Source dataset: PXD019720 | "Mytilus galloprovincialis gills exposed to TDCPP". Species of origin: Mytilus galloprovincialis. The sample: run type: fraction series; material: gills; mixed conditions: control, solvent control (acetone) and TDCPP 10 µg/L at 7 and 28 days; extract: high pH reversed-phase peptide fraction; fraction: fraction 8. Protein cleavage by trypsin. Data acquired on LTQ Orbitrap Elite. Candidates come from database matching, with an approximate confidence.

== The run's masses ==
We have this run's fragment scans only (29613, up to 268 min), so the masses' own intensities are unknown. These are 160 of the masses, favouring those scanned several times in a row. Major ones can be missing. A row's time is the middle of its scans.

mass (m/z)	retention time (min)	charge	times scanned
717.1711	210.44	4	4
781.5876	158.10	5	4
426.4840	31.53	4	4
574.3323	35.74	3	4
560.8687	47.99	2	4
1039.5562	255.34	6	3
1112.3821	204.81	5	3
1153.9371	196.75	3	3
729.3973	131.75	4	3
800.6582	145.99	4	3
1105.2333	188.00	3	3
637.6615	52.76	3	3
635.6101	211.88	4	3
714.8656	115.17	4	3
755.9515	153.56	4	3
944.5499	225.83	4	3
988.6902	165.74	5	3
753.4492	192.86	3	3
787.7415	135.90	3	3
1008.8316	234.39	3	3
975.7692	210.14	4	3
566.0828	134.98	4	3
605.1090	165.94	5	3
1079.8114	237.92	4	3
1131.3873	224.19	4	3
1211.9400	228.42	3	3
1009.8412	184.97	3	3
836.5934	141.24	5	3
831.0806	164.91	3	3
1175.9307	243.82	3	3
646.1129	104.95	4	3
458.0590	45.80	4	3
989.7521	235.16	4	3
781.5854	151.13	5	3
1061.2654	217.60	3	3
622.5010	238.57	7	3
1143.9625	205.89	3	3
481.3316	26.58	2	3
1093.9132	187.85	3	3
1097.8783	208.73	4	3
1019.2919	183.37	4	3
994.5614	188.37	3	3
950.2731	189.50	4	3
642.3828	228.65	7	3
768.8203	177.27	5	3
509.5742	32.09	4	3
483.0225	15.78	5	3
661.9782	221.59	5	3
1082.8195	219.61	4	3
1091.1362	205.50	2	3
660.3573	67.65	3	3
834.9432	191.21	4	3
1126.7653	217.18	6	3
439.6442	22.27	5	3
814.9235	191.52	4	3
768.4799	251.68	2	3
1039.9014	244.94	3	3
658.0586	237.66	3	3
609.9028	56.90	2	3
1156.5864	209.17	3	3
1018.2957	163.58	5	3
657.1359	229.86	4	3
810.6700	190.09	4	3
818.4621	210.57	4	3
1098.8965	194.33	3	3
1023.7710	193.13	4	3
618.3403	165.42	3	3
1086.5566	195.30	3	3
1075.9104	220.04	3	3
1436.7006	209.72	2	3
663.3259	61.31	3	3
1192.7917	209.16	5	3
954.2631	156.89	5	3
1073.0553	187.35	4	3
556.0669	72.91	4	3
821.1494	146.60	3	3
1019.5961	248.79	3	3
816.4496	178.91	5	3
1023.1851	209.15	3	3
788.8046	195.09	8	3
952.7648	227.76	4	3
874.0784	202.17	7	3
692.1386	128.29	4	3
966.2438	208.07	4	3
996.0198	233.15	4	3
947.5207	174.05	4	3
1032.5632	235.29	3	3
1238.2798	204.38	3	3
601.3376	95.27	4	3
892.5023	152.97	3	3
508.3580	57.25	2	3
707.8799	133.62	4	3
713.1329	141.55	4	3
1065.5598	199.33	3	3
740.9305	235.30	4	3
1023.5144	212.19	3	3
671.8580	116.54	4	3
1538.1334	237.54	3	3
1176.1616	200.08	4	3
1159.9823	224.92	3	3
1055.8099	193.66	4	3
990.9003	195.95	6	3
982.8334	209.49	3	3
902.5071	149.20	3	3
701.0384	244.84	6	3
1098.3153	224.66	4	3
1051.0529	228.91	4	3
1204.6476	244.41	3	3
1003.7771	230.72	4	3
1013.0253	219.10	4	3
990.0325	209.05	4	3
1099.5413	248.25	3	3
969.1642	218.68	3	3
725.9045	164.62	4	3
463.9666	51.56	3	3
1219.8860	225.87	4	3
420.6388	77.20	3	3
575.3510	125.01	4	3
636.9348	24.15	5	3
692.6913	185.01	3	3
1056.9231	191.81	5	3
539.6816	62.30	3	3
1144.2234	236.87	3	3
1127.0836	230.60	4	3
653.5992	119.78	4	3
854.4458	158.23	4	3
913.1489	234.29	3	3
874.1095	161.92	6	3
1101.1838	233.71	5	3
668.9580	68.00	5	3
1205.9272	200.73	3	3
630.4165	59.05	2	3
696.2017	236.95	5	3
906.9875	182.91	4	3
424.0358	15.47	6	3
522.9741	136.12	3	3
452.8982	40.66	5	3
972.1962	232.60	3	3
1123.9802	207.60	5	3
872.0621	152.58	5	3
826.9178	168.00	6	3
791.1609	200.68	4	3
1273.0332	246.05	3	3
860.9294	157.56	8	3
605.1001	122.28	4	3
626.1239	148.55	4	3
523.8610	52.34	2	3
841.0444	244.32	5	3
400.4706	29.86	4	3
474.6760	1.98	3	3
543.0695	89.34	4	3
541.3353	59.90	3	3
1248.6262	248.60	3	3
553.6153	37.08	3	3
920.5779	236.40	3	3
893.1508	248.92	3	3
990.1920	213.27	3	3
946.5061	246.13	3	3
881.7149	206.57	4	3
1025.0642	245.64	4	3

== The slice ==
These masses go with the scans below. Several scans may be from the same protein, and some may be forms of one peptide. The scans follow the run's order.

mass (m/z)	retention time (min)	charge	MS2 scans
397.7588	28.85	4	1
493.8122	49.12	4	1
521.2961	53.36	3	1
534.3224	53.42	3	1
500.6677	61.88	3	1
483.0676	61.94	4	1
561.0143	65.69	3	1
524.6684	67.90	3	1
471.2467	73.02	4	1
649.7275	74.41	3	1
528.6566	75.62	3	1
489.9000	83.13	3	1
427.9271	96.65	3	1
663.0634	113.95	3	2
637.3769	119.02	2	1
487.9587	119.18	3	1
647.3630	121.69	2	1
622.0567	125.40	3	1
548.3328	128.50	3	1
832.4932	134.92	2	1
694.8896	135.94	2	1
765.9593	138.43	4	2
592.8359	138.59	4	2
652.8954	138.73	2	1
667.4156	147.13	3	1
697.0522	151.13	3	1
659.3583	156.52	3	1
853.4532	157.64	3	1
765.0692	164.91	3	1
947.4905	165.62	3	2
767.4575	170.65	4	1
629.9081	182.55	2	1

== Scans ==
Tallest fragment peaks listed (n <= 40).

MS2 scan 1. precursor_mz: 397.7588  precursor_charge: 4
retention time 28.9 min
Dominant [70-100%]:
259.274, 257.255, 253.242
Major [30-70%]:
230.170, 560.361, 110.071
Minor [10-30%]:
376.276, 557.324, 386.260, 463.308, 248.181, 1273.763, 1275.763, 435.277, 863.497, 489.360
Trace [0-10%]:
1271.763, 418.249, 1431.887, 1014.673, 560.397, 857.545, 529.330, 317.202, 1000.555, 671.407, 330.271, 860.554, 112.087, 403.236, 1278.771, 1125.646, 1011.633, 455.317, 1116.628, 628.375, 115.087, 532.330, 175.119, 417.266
Peptide call: [TMT6plex]-STRPK[TMT6plex]PSK[TMT6plex] (99%)
Protein: Shootin-1 (MGAL_10B072167, A0A8B6HQX5)
What each peak is: whole tag at 230.170; y(3) at 560.361; y(1) at 376.276; b(3)-NH3 at 557.324; y(2) at 463.308; b(2) at 418.249; y(5) at 1014.673; b(1) at 317.202; b(4) at 671.407; R-NH3 immonium at 112.087; b(5)-NH3 at 1011.633

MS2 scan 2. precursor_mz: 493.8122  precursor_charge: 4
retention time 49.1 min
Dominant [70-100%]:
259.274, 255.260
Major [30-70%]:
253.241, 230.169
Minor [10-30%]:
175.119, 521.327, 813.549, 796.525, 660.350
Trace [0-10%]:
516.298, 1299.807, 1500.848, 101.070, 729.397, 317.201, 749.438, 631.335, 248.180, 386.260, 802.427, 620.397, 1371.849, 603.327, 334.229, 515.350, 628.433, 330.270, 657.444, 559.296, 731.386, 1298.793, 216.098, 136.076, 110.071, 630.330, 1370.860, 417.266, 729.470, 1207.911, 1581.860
Peptide call: [TMT6plex]-SQASGAAK[TMT6plex]PAIK[TMT6plex]R (99%)
Protein: Uncharacterized protein (MGAL_10B086790, A0A8B6C5U0)
What each peak is: whole tag at 230.169; y(1) at 175.119; y(5) at 813.549; y(5)-NH3 at 796.525; b(5) at 660.350; b(3) at 516.298; Q immonium at 101.070; b(1) at 317.201; b(7) at 802.427; b(4) at 603.327; y(2)-NH3 at 515.350; y(3)-NH3 at 628.433; b(6) at 731.386; int ASG at 216.098; a(2) at 417.266

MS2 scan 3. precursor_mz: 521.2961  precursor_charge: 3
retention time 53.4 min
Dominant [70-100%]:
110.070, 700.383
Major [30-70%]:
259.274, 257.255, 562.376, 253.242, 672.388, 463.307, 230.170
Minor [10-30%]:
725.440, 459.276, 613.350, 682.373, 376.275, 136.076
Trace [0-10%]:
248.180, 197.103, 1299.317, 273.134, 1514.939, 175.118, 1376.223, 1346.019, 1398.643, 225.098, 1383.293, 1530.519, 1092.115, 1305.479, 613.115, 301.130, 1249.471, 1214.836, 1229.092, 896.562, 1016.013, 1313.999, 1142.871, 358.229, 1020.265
Peptide call: [TMT6plex]-GATPGSHYVSK[TMT6plex] (99%)
Protein: Heterogeneous nuclear ribonucleoprotein F/H (MGAL_10B079349, A0A8B6DV60)
What each peak is: H immonium at 110.070; b(6) at 700.383; y(3) at 562.376; a(6) at 672.388; y(2) at 463.307; whole tag at 230.170; y(4) at 725.440; b(3) at 459.276; b(5) at 613.350; b(6)-H2O at 682.373; y(1) at 376.275; Y immonium at 136.076; int SH-CO at 197.103; int HY-CO at 273.134; int SH at 225.098; int HY at 301.130; b(2) at 358.229

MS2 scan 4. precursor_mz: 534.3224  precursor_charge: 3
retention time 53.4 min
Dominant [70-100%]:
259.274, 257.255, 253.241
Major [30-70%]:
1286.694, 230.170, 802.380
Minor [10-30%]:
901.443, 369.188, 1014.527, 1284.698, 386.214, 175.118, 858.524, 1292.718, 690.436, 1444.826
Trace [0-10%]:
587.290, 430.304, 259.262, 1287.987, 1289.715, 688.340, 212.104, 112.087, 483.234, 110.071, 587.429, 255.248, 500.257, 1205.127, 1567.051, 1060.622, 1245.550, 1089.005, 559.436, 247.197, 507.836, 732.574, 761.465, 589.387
Peptide call: [TMT6plex]-K[TMT6plex]LVNTSNPGGR (99%)
Protein: Regulator of nonsense transcripts 1 (MGAL_10B032222, A0A8B6E947)
What each peak is: whole tag at 230.170; y(8) at 802.380; y(9) at 901.443; y(4)-NH3 at 369.188; y(10) at 1014.527; y(4) at 386.214; y(1) at 175.118; y(6) at 587.290; y(7) at 688.340; int PGG at 212.104; R-NH3 immonium at 112.087; y(5)-NH3 at 483.234; b(1) at 587.429; y(5) at 500.257; a(1) at 559.436; b(5)++ at 507.836

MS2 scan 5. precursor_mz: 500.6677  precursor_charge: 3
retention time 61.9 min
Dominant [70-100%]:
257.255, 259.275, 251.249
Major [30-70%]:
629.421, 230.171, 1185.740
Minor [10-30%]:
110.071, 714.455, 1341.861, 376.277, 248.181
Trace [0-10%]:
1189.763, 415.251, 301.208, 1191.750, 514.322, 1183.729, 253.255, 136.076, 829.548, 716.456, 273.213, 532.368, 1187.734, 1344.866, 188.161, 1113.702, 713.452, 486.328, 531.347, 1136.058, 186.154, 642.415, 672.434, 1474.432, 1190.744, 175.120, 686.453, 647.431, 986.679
Peptide call: [TMT6plex]-ANVK[TMT6plex]PGVK[TMT6plex] (95%)
Protein: UDPglucose 6-dehydrogenase (MGAL_10B028227, A0A8B6HJW6)
What each peak is: y(4) at 629.421; whole tag at 230.171; y(1) at 376.277; b(2) at 415.251; b(1) at 301.208; b(3) at 514.322; a(1) at 273.213; y(3) at 532.368; a(3) at 486.328; y(5) at 986.679

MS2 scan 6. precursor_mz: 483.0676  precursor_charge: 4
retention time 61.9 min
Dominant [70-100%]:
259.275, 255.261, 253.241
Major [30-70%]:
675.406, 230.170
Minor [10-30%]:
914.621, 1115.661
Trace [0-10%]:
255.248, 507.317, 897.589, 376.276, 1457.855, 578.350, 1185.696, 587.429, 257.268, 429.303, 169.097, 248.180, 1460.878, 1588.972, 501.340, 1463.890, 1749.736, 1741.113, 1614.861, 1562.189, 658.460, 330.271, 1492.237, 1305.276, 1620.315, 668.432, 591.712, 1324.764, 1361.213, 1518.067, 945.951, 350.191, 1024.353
Peptide call: [TMT6plex]-K[TMT6plex]APAAK[TMT6plex]PAMK[TMT6plex] (99%)
Protein: Uncharacterized protein (MGAL_10B086790, A0A8B6C5U0)
What each peak is: y(4) at 675.406; whole tag at 230.170; y(2) at 507.317; b(5) at 897.589; y(1) at 376.276; y(3) at 578.350; b(1) at 587.429; b(2) at 658.460

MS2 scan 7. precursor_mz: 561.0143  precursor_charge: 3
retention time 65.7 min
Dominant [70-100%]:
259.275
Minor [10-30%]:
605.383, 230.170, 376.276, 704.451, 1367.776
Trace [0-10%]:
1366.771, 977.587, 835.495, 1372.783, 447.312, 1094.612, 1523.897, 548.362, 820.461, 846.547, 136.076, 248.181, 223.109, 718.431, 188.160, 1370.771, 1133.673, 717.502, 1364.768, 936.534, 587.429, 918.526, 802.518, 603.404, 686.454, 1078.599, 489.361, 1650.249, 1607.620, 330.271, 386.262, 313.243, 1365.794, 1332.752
Peptide call: [TMT6plex]-K[TMT6plex]GTTMVGTAK[TMT6plex] (99%)
Protein: Uncharacterized protein (MGAL_10B086790, A0A8B6C5U0)
What each peak is: y(4) at 605.383; whole tag at 230.170; y(1) at 376.276; y(5) at 704.451; b(5) at 977.587; y(6) at 835.495; y(2) at 447.312; y(9) at 1094.612; y(3) at 548.362; b(4) at 846.547; b(7) at 1133.673; a(3) at 717.502; y(7) at 936.534; b(1) at 587.429; y(7)-H2O at 918.526

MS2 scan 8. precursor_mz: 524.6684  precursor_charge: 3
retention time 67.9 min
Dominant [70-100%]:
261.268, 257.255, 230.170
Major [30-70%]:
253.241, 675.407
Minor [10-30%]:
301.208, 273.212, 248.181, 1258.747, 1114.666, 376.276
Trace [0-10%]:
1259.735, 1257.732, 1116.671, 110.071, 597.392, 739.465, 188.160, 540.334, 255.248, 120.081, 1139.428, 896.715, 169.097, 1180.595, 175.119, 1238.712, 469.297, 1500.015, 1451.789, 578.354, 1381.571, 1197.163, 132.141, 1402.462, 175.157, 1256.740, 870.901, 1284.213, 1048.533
Compared with scan 6, the neutral mass is about 357.26 Da lighter. Shared peaks include scan 6's y(1), y(3) and y(4). Shifted by that mass: that scan's b(2) to 301.208 (b(1) here), b(5) to 540.334 (b(4) here).
Peptide call: [TMT6plex]-APAAK[TMT6plex]PAMK[TMT6plex] (95%)
Protein: Uncharacterized protein (MGAL_10B086790, A0A8B6C5U0)
What each peak is: whole tag at 230.170; y(4) at 675.407; b(1) at 301.208; a(1) at 273.212; y(1) at 376.276; b(4) at 540.334; b(3) at 469.297; y(3) at 578.354

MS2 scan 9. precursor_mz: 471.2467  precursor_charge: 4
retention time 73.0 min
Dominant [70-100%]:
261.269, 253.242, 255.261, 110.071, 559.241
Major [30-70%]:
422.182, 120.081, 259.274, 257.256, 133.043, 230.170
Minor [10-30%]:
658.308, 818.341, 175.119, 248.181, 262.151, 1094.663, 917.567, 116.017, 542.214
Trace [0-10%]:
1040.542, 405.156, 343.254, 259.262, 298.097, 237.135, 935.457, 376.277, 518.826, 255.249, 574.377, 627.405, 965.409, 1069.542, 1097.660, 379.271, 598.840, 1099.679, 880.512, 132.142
Peptide call: [TMT6plex]-GK[TMT6plex]LC[Carbamidomethyl]FC[Carbamidomethyl]VHC[Carbamidomethyl]SR (99%)
Protein: Myticin C isoform k (G3EST5)
What each peak is: H immonium at 110.071; y(4) at 559.241; y(3) at 422.182; F immonium at 120.081; C(cam) immonium at 133.043; whole tag at 230.170; y(5) at 658.308; y(6) at 818.341; y(1) at 175.119; y(2) at 262.151; b(4) at 917.567; y(4)-NH3 at 542.214; y(3)-NH3 at 405.156; y(7) at 965.409; b(3)++ at 379.271

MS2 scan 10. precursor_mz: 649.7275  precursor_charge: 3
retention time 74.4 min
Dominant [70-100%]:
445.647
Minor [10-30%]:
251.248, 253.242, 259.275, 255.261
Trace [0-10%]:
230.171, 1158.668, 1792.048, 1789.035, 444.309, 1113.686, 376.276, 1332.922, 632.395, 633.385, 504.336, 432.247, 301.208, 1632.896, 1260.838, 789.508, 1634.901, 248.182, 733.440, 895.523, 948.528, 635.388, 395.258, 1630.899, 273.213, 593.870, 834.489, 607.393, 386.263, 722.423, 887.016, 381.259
Peptide call: [TMT6plex]-AMK[TMT6plex]PLNTTQQK[TMT6plex] (90%)
Protein: Hydrocephalus-inducing protein (MGAL_10B001985, A0A8B6ER63)
What each peak is: whole tag at 230.171; y(8) at 1158.668; b(6) at 1113.686; y(1) at 376.276; y(3) at 632.395; y(2) at 504.336; b(2) at 432.247; b(1) at 301.208; b(3) at 789.508; y(4) at 733.440; y(6) at 948.528; b(3)++ at 395.258; a(1) at 273.213; y(5) at 834.489; b(9)++ at 722.423

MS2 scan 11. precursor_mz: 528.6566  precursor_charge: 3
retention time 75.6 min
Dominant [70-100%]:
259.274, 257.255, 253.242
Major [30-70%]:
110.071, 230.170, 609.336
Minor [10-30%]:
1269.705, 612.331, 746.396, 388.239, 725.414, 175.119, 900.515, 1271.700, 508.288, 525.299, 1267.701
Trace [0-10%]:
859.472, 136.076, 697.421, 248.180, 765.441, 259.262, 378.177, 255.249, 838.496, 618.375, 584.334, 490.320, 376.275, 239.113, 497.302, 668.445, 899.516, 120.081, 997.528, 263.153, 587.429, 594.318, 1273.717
Peptide call: [TMT6plex]-K[TMT6plex]MTFQNK[TMT6plex] (90%)
Protein: Shootin-1 (MGAL_10B072167, A0A8B6HQX5)
What each peak is: whole tag at 230.170; y(4) at 765.441; y(3) at 618.375; y(2) at 490.320; y(1) at 376.275; F immonium at 120.081; y(6) at 997.528; b(1) at 587.429

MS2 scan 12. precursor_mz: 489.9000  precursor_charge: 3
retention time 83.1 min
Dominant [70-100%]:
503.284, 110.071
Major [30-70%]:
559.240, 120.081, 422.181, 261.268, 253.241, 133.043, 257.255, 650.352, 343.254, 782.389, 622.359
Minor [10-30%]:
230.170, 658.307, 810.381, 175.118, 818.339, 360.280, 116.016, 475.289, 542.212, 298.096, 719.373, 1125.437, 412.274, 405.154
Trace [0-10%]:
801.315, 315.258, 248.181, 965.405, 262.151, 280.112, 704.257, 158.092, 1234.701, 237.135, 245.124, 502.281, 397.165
Relative to scan 9, this peptide measures about 414.28 Da lighter. Shared peaks include that scan's y(1), y(2), y(3), y(4), y(5), y(6) and y(7). Shifted by that mass: scan 9's b(4) to 503.284 (b(2) here).
Peptide call: [TMT6plex]-LC[Carbamidomethyl]FC[Carbamidomethyl]VHC[Carbamidomethyl]SR (99%)
Protein: Myticin C isoform k (G3EST5)
What each peak is: b(2) at 503.284; H immonium at 110.071; y(4) at 559.240; F immonium at 120.081; y(3) at 422.181; C(cam) immonium at 133.043; b(3) at 650.352; b(1) at 343.254; a(4) at 782.389; a(3) at 622.359; whole tag at 230.170; y(5) at 658.307; b(4) at 810.381; y(1) at 175.118; y(6) at 818.339; a(2) at 475.289; y(4)-NH3 at 542.212; int HC[Carbamidomethyl] at 298.096; y(8) at 1125.437; y(3)-NH3 at 405.154; y(6)-NH3 at 801.315; a(1) at 315.258; y(7) at 965.405; y(2) at 262.151; y(1)-NH3 at 158.092; int VH at 237.135; y(2)-NH3 at 245.124; int C[Carbamidomethyl]VH at 397.165

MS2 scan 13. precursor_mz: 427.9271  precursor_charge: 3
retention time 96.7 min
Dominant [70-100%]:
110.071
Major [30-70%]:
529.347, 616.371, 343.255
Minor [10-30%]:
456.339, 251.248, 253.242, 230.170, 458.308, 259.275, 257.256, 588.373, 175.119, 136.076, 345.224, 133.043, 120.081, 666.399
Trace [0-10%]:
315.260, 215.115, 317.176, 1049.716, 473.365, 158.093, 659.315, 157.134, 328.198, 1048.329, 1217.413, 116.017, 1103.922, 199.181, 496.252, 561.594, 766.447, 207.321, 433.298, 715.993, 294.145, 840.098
Peptide call: [TMT6plex]-LLC[Carbamidomethyl]HAIIGR (99%)
Protein: Hydrocephalus-inducing protein (MGAL_10B001985, A0A8B6ER63)
What each peak is: H immonium at 110.071; y(5) at 529.347; b(3) at 616.371; b(1) at 343.255; b(2) at 456.339; whole tag at 230.170; y(4) at 458.308; a(3) at 588.373; y(1) at 175.119; y(3) at 345.224; C(cam) immonium at 133.043; y(6) at 666.399; a(1) at 315.260; y(2)-NH3 at 215.115; y(1)-NH3 at 158.093; y(3)-NH3 at 328.198

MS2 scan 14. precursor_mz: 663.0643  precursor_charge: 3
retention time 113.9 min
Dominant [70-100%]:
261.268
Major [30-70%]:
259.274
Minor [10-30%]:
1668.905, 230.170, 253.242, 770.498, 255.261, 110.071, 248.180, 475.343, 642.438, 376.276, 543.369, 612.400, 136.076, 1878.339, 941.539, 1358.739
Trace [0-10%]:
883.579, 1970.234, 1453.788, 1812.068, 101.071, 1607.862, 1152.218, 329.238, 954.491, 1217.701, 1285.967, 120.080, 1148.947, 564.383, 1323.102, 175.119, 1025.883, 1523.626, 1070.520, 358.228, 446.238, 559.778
Peptide call: [TMT6plex]-VITVQLYNSQHVK[TMT6plex] (99%)
Protein: Hydrocephalus-inducing protein (MGAL_10B001985, A0A8B6ER63)
What each peak is: whole tag at 230.170; b(5) at 770.498; H immonium at 110.071; y(2) at 475.343; b(4) at 642.438; y(1) at 376.276; b(3) at 543.369; y(3) at 612.400; Y immonium at 136.076; y(6) at 941.539; b(10)-NH3 at 1358.739; b(6) at 883.579; Q immonium at 101.071; b(1) at 329.238

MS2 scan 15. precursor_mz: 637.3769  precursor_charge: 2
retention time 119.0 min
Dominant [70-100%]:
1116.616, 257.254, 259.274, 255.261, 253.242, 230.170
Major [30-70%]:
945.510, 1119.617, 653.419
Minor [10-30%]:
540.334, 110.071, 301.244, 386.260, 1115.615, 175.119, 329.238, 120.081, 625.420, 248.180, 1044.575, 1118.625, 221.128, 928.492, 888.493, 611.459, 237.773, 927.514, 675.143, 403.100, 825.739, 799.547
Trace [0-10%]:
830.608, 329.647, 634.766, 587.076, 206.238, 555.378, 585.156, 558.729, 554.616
Peptide call: [TMT6plex]-VGPGLPTTFR (99%)
Protein: Hydrocephalus-inducing protein (MGAL_10B001985, A0A8B6ER63)
What each peak is: whole tag at 230.170; y(9) at 945.510; b(5) at 653.419; b(4) at 540.334; a(1) at 301.244; b(2) at 386.260; y(1) at 175.119; b(1) at 329.238; F immonium at 120.081; a(5) at 625.420; y(9)-NH3 at 928.492; y(8) at 888.493

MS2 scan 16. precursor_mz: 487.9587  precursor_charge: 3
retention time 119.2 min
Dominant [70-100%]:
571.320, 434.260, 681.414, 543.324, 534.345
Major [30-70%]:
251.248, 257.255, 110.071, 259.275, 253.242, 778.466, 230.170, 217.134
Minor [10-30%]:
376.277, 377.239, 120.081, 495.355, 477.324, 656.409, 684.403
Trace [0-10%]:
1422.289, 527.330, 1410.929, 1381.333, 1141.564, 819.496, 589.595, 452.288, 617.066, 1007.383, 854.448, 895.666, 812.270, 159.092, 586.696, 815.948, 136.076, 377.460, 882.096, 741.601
Peptide call: [TMT6plex]-FGHLPFGTK[TMT6plex] (99%)
Protein: Spermatogenesis-associated protein 17 (MGAL_10B013482, A0A8B6H2Z9)
What each peak is: b(3) at 571.320; b(2) at 434.260; y(4) at 681.414; y(8)++ at 543.324; y(3) at 534.345; H immonium at 110.071; y(5) at 778.466; whole tag at 230.170; y(1) at 376.277; b(1) at 377.239; F immonium at 120.081; y(2) at 477.324; a(4) at 656.409; b(4) at 684.403

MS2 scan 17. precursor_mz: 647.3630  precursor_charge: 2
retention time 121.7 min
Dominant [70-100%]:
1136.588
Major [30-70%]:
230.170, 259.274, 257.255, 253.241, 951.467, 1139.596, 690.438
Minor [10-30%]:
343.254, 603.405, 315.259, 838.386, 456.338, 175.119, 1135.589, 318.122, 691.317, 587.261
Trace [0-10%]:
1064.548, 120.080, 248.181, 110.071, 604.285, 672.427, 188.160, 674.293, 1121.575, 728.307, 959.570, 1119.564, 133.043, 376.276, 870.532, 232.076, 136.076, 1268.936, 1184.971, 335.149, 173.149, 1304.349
Peptide call: [TMT6plex]-ILFSPTAC[Carbamidomethyl]R (99%)
Protein: Receptor-interacting serine/threonine-protein kinase 1 (MGAL_10B040088, A0A8B6D6Q9)
What each peak is: whole tag at 230.170; y(8) at 951.467; b(4) at 690.438; b(1) at 343.254; b(3) at 603.405; a(1) at 315.259; y(7) at 838.386; b(2) at 456.338; y(1) at 175.119; y(2)-NH3 at 318.122; y(6) at 691.317; y(5)-NH3 at 587.261; F immonium at 120.080; y(5) at 604.285; b(4)-H2O at 672.427; y(6)-NH3 at 674.293; b(7) at 959.570; C(cam) immonium at 133.043; b(6)-H2O at 870.532; y(2) at 335.149

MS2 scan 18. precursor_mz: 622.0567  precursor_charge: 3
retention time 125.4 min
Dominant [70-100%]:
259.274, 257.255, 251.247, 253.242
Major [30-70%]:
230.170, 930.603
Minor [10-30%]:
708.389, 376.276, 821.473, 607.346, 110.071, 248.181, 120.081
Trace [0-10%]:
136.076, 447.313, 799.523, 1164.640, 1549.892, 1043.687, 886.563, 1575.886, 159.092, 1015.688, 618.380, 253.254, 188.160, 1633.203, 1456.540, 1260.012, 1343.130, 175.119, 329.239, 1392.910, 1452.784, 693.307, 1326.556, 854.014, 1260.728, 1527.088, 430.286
Peptide call: [TMT6plex]-K[TMT6plex]ITEILTC[Carbamidomethyl]AK[TMT6plex] (99%)
Protein: Dynein heavy chain, axonemal (MGAL_10B063052, A0A8B6HBF9)
What each peak is: whole tag at 230.170; b(4) at 930.603; y(4) at 708.389; y(1) at 376.276; y(5) at 821.473; y(3) at 607.346; y(2) at 447.313; y(8) at 1164.640; b(5) at 1043.687; a(5) at 1015.688; y(2)-NH3 at 430.286

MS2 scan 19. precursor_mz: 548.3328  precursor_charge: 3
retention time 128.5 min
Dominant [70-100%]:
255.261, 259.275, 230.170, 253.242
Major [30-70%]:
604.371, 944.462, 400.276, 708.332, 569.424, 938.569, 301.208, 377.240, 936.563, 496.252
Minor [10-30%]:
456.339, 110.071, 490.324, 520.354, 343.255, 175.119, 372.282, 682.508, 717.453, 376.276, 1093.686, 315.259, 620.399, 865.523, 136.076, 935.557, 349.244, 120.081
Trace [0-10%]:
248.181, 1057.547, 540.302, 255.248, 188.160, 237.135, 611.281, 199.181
Peptide call: [TMT6plex]-IILIPRPDYASR (99%)
Protein: ATPase AAA-type core domain-containing protein (MGAL_10B040642, A0A8B6F3V5)
What each peak is: whole tag at 230.170; y(8)-NH3 at 944.462; y(6) at 708.332; b(3) at 569.424; y(4) at 496.252; b(2) at 456.339; b(1) at 343.255; y(1) at 175.119; b(4) at 682.508; a(1) at 315.259; Y immonium at 136.076; y(9)-NH3 at 1057.547; y(5) at 611.281

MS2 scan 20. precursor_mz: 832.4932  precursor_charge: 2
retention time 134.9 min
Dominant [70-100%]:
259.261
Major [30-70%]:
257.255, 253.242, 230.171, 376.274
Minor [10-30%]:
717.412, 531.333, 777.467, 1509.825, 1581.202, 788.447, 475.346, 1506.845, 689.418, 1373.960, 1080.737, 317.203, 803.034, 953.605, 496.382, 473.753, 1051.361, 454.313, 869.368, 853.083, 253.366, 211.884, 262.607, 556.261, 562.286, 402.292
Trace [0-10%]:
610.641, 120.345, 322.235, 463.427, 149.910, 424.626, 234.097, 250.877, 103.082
Peptide call: [TMT6plex]-SLTWAVNSTVK[TMT6plex] (99%)
Protein: Uncharacterized protein (MGAL_10B007002, A0A8B6GFL2)
What each peak is: whole tag at 230.171; y(1) at 376.274; b(4) at 717.412; b(3) at 531.333; y(5) at 777.467; b(5) at 788.447; y(2) at 475.346; a(4) at 689.418; b(1) at 317.203; a(2) at 402.292

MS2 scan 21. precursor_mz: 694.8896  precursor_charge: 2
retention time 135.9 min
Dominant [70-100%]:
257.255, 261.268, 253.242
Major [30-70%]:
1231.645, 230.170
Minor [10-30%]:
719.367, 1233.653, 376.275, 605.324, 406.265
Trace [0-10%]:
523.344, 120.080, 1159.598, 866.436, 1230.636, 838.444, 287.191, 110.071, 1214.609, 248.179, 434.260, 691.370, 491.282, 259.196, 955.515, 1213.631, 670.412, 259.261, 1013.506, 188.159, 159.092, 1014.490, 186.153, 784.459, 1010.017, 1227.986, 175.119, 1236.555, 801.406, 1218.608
Peptide call: [TMT6plex]-GFGNNFFK[TMT6plex] (99%)
Protein: peptidylprolyl isomerase (MGAL_10B030930, A0A8B6EEC5)
What each peak is: whole tag at 230.170; b(5) at 719.367; y(1) at 376.275; b(4) at 605.324; a(2) at 406.265; y(2) at 523.344; F immonium at 120.080; b(6) at 866.436; a(6) at 838.444; b(1) at 287.191; b(2) at 434.260; a(5) at 691.370; b(3) at 491.282; a(1) at 259.196; y(6) at 955.515; y(3) at 670.412; b(7) at 1013.506; y(4) at 784.459

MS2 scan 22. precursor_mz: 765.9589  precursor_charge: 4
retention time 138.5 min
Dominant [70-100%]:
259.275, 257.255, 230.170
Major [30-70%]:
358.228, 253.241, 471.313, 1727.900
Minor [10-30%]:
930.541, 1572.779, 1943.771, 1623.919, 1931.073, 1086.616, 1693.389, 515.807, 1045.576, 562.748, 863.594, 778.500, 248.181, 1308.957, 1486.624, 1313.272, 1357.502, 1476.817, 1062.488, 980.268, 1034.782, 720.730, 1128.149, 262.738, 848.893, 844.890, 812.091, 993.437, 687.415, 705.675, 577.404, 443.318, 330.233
Peptide call: [TMT6plex]-QLPPIVVK[TMT6plex]PQGPFRDPTEVQK[TMT6plex] (90%)
Protein: Spermatogenesis-associated protein 17 (MGAL_10B013482, A0A8B6H2Z9)
What each peak is: whole tag at 230.170; b(1) at 358.228; b(2) at 471.313; y(13) at 1727.900; y(6) at 930.541; y(7) at 1045.576; int PPIVVK[TMT6plex] at 863.594; b(5) at 778.500; a(2) at 443.318; a(1) at 330.233

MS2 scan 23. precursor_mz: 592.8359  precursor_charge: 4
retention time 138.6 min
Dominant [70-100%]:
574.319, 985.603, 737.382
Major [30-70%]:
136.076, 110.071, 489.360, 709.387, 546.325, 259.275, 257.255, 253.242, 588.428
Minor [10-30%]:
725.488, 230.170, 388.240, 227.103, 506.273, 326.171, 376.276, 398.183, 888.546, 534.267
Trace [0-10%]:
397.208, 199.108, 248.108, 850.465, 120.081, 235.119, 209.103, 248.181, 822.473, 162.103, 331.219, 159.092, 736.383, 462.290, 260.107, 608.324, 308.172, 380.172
Peptide call: [TMT6plex]-TGWYLPEVAHPYHVLK[TMT6plex] (99%)
Protein: DJ-1/PfpI domain-containing protein (MGAL_10B009790, A0A8B6DHR2)
What each peak is: b(3) at 574.319; y(6) at 985.603; b(4) at 737.382; Y immonium at 136.076; H immonium at 110.071; y(2) at 489.360; a(4) at 709.387; a(3) at 546.325; y(3) at 588.428; y(4) at 725.488; whole tag at 230.170; b(2) at 388.240; int PE at 227.103; int PEV at 326.171; y(1) at 376.276; int HPY at 398.183; y(5) at 888.546; int PEVAH at 534.267; int PEVA at 397.208; int PE-CO at 199.108; b(5) at 850.465; int HP at 235.119; int AH at 209.103; a(5) at 822.473; b(1) at 331.219; W immonium at 159.092; int VAH at 308.172

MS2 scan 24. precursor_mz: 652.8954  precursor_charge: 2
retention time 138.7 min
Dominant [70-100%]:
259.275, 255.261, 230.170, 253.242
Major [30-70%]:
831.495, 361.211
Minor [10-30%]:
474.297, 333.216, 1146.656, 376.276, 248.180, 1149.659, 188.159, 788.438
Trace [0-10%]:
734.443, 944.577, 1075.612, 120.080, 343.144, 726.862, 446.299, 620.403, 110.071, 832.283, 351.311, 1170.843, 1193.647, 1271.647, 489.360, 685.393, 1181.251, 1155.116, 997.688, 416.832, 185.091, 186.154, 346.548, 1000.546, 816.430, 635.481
Peptide call: [TMT6plex]-MLPNMLK[TMT6plex] (99%)
Protein: Protein FAM136A (MGAL_10B013785, A0A8B6EIP6)
What each peak is: whole tag at 230.170; y(5) at 831.495; b(1) at 361.211; b(2) at 474.297; a(1) at 333.216; y(1) at 376.276; a(5) at 788.438; y(4) at 734.443; y(6) at 944.577; int PNM at 343.144; a(2) at 446.299; y(3) at 620.403; y(2) at 489.360; b(4) at 685.393; b(5) at 816.430

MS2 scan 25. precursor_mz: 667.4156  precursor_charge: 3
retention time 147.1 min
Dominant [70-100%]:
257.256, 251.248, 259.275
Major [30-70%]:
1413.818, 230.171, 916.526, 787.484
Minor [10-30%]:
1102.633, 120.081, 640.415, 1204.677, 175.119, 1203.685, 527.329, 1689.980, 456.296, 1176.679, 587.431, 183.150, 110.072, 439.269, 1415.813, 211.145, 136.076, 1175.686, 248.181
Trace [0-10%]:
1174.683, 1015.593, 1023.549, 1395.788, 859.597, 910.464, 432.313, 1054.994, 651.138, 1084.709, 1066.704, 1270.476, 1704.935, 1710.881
Peptide call: [TMT6plex]-K[TMT6plex]PLTSVEFIAPLAR (99%)
Protein: ATPase AAA-type core domain-containing protein (MGAL_10B040642, A0A8B6F3V5)
What each peak is: y(13) at 1413.818; whole tag at 230.171; y(8) at 916.526; y(7) at 787.484; y(10) at 1102.633; F immonium at 120.081; y(6) at 640.415; y(1) at 175.119; y(11) at 1203.685; y(5) at 527.329; y(4) at 456.296; b(1) at 587.431; y(4)-NH3 at 439.269; y(9) at 1015.593; y(13)-H2O at 1395.788; b(6) at 1084.709; b(6)-H2O at 1066.704

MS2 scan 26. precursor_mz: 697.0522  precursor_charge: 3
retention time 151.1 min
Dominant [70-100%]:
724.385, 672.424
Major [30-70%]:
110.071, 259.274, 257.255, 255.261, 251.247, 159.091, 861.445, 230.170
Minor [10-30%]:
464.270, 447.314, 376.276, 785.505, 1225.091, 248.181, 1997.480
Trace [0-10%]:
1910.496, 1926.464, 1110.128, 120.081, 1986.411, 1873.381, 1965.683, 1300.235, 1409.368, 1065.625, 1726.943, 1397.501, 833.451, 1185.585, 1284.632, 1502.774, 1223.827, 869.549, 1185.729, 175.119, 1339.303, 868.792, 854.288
Peptide call: [TMT6plex]-AYPYHWAWLPQAK[TMT6plex] (99%)
Protein: Phosphatidylinositol 4-kinase type 2 (MGAL_10B006427, A0A8B6FSX9)
What each peak is: b(4) at 724.385; y(4) at 672.424; H immonium at 110.071; W immonium at 159.091; b(5) at 861.445; whole tag at 230.170; b(2) at 464.270; y(2) at 447.314; y(1) at 376.276; y(5) at 785.505; a(5) at 833.451

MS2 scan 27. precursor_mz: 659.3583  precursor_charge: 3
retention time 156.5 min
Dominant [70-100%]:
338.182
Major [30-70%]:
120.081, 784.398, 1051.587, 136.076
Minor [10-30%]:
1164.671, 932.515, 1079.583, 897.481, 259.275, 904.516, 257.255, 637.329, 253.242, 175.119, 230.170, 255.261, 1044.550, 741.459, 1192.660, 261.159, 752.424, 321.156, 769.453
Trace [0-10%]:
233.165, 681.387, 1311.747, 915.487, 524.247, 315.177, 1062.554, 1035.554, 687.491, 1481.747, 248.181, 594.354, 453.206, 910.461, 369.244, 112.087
Peptide call: [TMT6plex]-RPQSAYFLFLADYR (99%)
Protein: High mobility group protein B1 (MGAL_10B052836, A0A8B6BX65)
What each peak is: y(2) at 338.182; F immonium at 120.081; y(6) at 784.398; a(7) at 1051.587; Y immonium at 136.076; a(8) at 1164.671; b(6) at 932.515; b(7) at 1079.583; y(7) at 897.481; a(6) at 904.516; y(5) at 637.329; y(1) at 175.119; whole tag at 230.170; y(8) at 1044.550; a(5) at 741.459; b(8) at 1192.660; int FL at 261.159; b(5)-NH3 at 752.424; y(2)-NH3 at 321.156; b(5) at 769.453; int FL-CO at 233.165; b(4)-NH3 at 681.387; b(6)-NH3 at 915.487; y(4) at 524.247; b(7)-NH3 at 1062.554; b(3)-NH3 at 594.354; y(3) at 453.206; R-NH3 immonium at 112.087

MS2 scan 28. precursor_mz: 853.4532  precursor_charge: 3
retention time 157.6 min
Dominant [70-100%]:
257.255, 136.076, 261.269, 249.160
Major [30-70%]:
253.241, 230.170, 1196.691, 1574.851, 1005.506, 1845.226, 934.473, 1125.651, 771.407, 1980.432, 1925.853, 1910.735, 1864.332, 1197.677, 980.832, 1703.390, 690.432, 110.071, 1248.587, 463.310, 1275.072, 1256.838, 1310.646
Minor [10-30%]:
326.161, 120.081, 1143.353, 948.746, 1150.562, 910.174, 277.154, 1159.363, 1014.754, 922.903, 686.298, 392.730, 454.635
Peptide call: YIEIFK[TMT6plex]SSLNEAYGQINPSR (90%)
Protein: Heterogeneous nuclear ribonucleoprotein F/H (MGAL_10B079349, A0A8B6DV60)
What each peak is: Y immonium at 136.076; a(2) at 249.160; whole tag at 230.170; y(9) at 1005.506; y(8) at 934.473; y(7) at 771.407; b(8) at 1197.677; y(11) at 1248.587; F immonium at 120.081; b(2) at 277.154

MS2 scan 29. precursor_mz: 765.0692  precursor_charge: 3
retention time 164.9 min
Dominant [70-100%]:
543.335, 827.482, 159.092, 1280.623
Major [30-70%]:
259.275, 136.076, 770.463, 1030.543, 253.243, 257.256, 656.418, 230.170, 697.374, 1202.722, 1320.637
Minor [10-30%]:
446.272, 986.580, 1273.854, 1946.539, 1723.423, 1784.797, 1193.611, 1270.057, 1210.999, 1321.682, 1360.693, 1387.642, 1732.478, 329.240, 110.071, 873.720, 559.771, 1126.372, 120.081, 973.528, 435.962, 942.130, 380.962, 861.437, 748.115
Peptide call: [TMT6plex]-VVDLNGWSYGIYNHISAR (99%)
Protein: Adducin (MGAL_10B092214, A0A8B6HF54)
What each peak is: b(3) at 543.335; b(6) at 827.482; W immonium at 159.092; Y immonium at 136.076; b(5) at 770.463; y(9) at 1030.543; b(4) at 656.418; whole tag at 230.170; y(6) at 697.374; y(4) at 446.272; y(10) at 1193.611; b(1) at 329.240; H immonium at 110.071; y(8) at 973.528

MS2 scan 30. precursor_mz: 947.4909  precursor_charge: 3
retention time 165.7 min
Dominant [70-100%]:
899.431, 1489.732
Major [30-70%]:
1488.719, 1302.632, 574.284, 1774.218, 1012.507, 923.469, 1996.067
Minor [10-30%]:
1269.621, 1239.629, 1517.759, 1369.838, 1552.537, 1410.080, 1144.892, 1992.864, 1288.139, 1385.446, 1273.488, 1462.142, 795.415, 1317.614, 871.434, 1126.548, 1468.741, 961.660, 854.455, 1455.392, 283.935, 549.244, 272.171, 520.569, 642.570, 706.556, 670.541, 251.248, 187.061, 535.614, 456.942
Peptide call: [TMT6plex]-C[Carbamidomethyl]PSPPMINLISVGGQHQGVYGFPR (90%)
Protein: Palmitoyl-protein thioesterase 1 (MGAL_10B082626, A0A8B6D6E2)
What each peak is: b(6) at 899.431; y(14) isotope at 1489.732; y(14) at 1488.719; y(12) at 1302.632; b(3) at 574.284; b(7) at 1012.507; y(8) at 923.469; b(9) at 1239.629; y(7) at 795.415; a(6) at 871.434; b(8) at 1126.548; y(2) at 272.171

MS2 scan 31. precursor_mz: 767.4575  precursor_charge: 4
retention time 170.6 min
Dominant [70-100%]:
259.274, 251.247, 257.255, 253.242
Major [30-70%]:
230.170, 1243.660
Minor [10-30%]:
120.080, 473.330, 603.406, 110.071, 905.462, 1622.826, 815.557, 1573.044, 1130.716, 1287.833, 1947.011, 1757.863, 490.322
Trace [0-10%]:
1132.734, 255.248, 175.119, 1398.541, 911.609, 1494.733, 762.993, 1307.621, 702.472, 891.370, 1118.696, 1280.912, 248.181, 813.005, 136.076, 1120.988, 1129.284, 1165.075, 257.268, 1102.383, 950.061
Peptide call: [TMT6plex]-FLLVLK[TMT6plex]DPC[Carbamidomethyl]YELSEAK[TMT6plex]PK[TMT6plex] (90%)
Protein: Dynein heavy chain, axonemal (MGAL_10B063052, A0A8B6HBF9)
What each peak is: whole tag at 230.170; F immonium at 120.080; y(2) at 473.330; b(3) at 603.406; b(5) at 815.557; b(7) at 1287.833; b(2) at 490.322; b(4) at 702.472; Y immonium at 136.076

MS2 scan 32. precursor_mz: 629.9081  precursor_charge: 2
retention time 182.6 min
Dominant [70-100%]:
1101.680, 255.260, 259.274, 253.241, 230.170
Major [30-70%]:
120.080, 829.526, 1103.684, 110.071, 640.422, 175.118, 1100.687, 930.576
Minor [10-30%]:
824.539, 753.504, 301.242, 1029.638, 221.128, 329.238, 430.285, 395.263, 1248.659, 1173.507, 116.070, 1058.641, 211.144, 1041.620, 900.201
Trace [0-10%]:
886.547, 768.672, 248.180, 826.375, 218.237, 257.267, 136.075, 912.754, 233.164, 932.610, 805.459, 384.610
Peptide call: [TMT6plex]-VTPLLAFIR (99%)
Protein: NADH dehydrogenase [ubiquinone] 1 alpha subcomplex subunit 7 (MGAL_10B058438, A0A8B6FLR3)
What each peak is: whole tag at 230.170; F immonium at 120.080; y(7) at 829.526; b(4) at 640.422; y(1) at 175.118; y(8) at 930.576; b(6) at 824.539; b(5) at 753.504; a(1) at 301.242; b(1) at 329.238; b(2) at 430.285; int PLLA at 395.263

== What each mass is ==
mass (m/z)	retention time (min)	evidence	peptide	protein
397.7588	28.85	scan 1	[TMT6plex]-STRPK[TMT6plex]PSK[TMT6plex]	Shootin-1 (A0A8B6HQX5)
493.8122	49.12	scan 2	[TMT6plex]-SQASGAAK[TMT6plex]PAIK[TMT6plex]R	Uncharacterized protein (A0A8B6C5U0)
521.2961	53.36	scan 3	[TMT6plex]-GATPGSHYVSK[TMT6plex]	Heterogeneous nuclear ribonucleoprotein F/H (A0A8B6DV60)
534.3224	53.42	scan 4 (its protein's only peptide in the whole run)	[TMT6plex]-K[TMT6plex]LVNTSNPGGR	Regulator of nonsense transcripts 1 (A0A8B6E947) (rests on one peptide)
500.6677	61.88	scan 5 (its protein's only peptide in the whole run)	[TMT6plex]-ANVK[TMT6plex]PGVK[TMT6plex]	UDPglucose 6-dehydrogenase (A0A8B6HJW6) (rests on one peptide)
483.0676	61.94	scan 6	[TMT6plex]-K[TMT6plex]APAAK[TMT6plex]PAMK[TMT6plex]	Uncharacterized protein (A0A8B6C5U0)
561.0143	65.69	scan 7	[TMT6plex]-K[TMT6plex]GTTMVGTAK[TMT6plex]	Uncharacterized protein (A0A8B6C5U0)
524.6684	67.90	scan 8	[TMT6plex]-APAAK[TMT6plex]PAMK[TMT6plex]	Uncharacterized protein (A0A8B6C5U0)
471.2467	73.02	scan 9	[TMT6plex]-GK[TMT6plex]LC[Carbamidomethyl]FC[Carbamidomethyl]VHC[Carbamidomethyl]SR	Myticin C isoform k (G3EST5)
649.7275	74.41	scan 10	[TMT6plex]-AMK[TMT6plex]PLNTTQQK[TMT6plex]	Hydrocephalus-inducing protein (A0A8B6ER63)
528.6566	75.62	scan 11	[TMT6plex]-K[TMT6plex]MTFQNK[TMT6plex]	Shootin-1 (A0A8B6HQX5)
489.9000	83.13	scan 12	[TMT6plex]-LC[Carbamidomethyl]FC[Carbamidomethyl]VHC[Carbamidomethyl]SR	Myticin C isoform k (G3EST5)
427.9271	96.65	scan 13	[TMT6plex]-LLC[Carbamidomethyl]HAIIGR	Hydrocephalus-inducing protein (A0A8B6ER63)
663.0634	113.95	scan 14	[TMT6plex]-VITVQLYNSQHVK[TMT6plex]	Hydrocephalus-inducing protein (A0A8B6ER63)
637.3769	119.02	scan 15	[TMT6plex]-VGPGLPTTFR	Hydrocephalus-inducing protein (A0A8B6ER63)
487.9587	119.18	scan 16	[TMT6plex]-FGHLPFGTK[TMT6plex]	Spermatogenesis-associated protein 17 (A0A8B6H2Z9)
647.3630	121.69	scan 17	[TMT6plex]-ILFSPTAC[Carbamidomethyl]R	Receptor-interacting serine/threonine-protein kinase 1 (A0A8B6D6Q9)
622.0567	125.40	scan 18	[TMT6plex]-K[TMT6plex]ITEILTC[Carbamidomethyl]AK[TMT6plex]	Dynein heavy chain, axonemal (A0A8B6HBF9)
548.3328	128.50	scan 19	[TMT6plex]-IILIPRPDYASR	ATPase AAA-type core domain-containing protein (A0A8B6F3V5)
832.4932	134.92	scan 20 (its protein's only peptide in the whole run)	[TMT6plex]-SLTWAVNSTVK[TMT6plex]	Uncharacterized protein (A0A8B6GFL2) (rests on one peptide)
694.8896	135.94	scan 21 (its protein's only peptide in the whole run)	[TMT6plex]-GFGNNFFK[TMT6plex]	peptidylprolyl isomerase (A0A8B6EEC5) (rests on one peptide)
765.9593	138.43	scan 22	[TMT6plex]-QLPPIVVK[TMT6plex]PQGPFRDPTEVQK[TMT6plex]	Spermatogenesis-associated protein 17 (A0A8B6H2Z9)
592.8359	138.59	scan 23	[TMT6plex]-TGWYLPEVAHPYHVLK[TMT6plex]	DJ-1/PfpI domain-containing protein (A0A8B6DHR2)
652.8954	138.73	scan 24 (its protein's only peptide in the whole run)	[TMT6plex]-MLPNMLK[TMT6plex]	Protein FAM136A (A0A8B6EIP6) (rests on one peptide)
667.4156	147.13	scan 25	[TMT6plex]-K[TMT6plex]PLTSVEFIAPLAR	ATPase AAA-type core domain-containing protein (A0A8B6F3V5)
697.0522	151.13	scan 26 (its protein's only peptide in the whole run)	[TMT6plex]-AYPYHWAWLPQAK[TMT6plex]	Phosphatidylinositol 4-kinase type 2 (A0A8B6FSX9) (rests on one peptide)
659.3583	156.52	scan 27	[TMT6plex]-RPQSAYFLFLADYR	High mobility group protein B1 (A0A8B6BX65)
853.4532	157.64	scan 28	YIEIFK[TMT6plex]SSLNEAYGQINPSR	Heterogeneous nuclear ribonucleoprotein F/H (A0A8B6DV60)
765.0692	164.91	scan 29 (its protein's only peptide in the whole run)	[TMT6plex]-VVDLNGWSYGIYNHISAR	Adducin (A0A8B6HF54) (rests on one peptide)
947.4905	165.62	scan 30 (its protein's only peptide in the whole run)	[TMT6plex]-C[Carbamidomethyl]PSPPMINLISVGGQHQGVYGFPR	Palmitoyl-protein thioesterase 1 (A0A8B6D6E2) (rests on one peptide)
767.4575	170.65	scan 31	[TMT6plex]-FLLVLK[TMT6plex]DPC[Carbamidomethyl]YELSEAK[TMT6plex]PK[TMT6plex]	Dynein heavy chain, axonemal (A0A8B6HBF9)
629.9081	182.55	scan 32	[TMT6plex]-VTPLLAFIR	NADH dehydrogenase [ubiquinone] 1 alpha subcomplex subunit 7 (A0A8B6FLR3)

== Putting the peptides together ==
- Scans 1 and 11: 2 peptides of Shootin-1 (MGAL_10B072167, A0A8B6HQX5). These scans cover residues 91-97 and 418-425 of its 453 residues.
- Scans 2, 6, 7 and 8: 4 peptides of Uncharacterized protein (MGAL_10B086790, A0A8B6C5U0). These scans cover residues 55-64, 136-145 and 174-186 of its 209 residues.
- Scans 3 and 28: 2 peptides of Heterogeneous nuclear ribonucleoprotein F/H (MGAL_10B079349, A0A8B6DV60). These scans cover residues 192-211 and 327-337 of its 513 residues.
- Scans 9 and 12: 2 peptides of Myticin C isoform k (G3EST5). These scans cover residues 50-60 of its 96 residues.
- Scans 10, 13, 14 and 15: 4 peptides of Hydrocephalus-inducing protein (MGAL_10B001985, A0A8B6ER63). These scans cover residues 156-165, 1020-1028, 1784-1796 and 3066-3076 of its 3293 residues.
- Scans 16 and 22: 2 peptides of Spermatogenesis-associated protein 17 (MGAL_10B013482, A0A8B6H2Z9). These scans cover residues 225-245 and 305-313 of its 361 residues.
- Scans 18 and 31: 2 peptides of Dynein heavy chain, axonemal (MGAL_10B063052, A0A8B6HBF9). These scans cover residues 327-336 and 363-380 of its 2006 residues.
- Scans 19 and 25: 2 peptides of ATPase AAA-type core domain-containing protein (MGAL_10B040642, A0A8B6F3V5). These scans cover residues 708-719 and 774-787 of its 849 residues.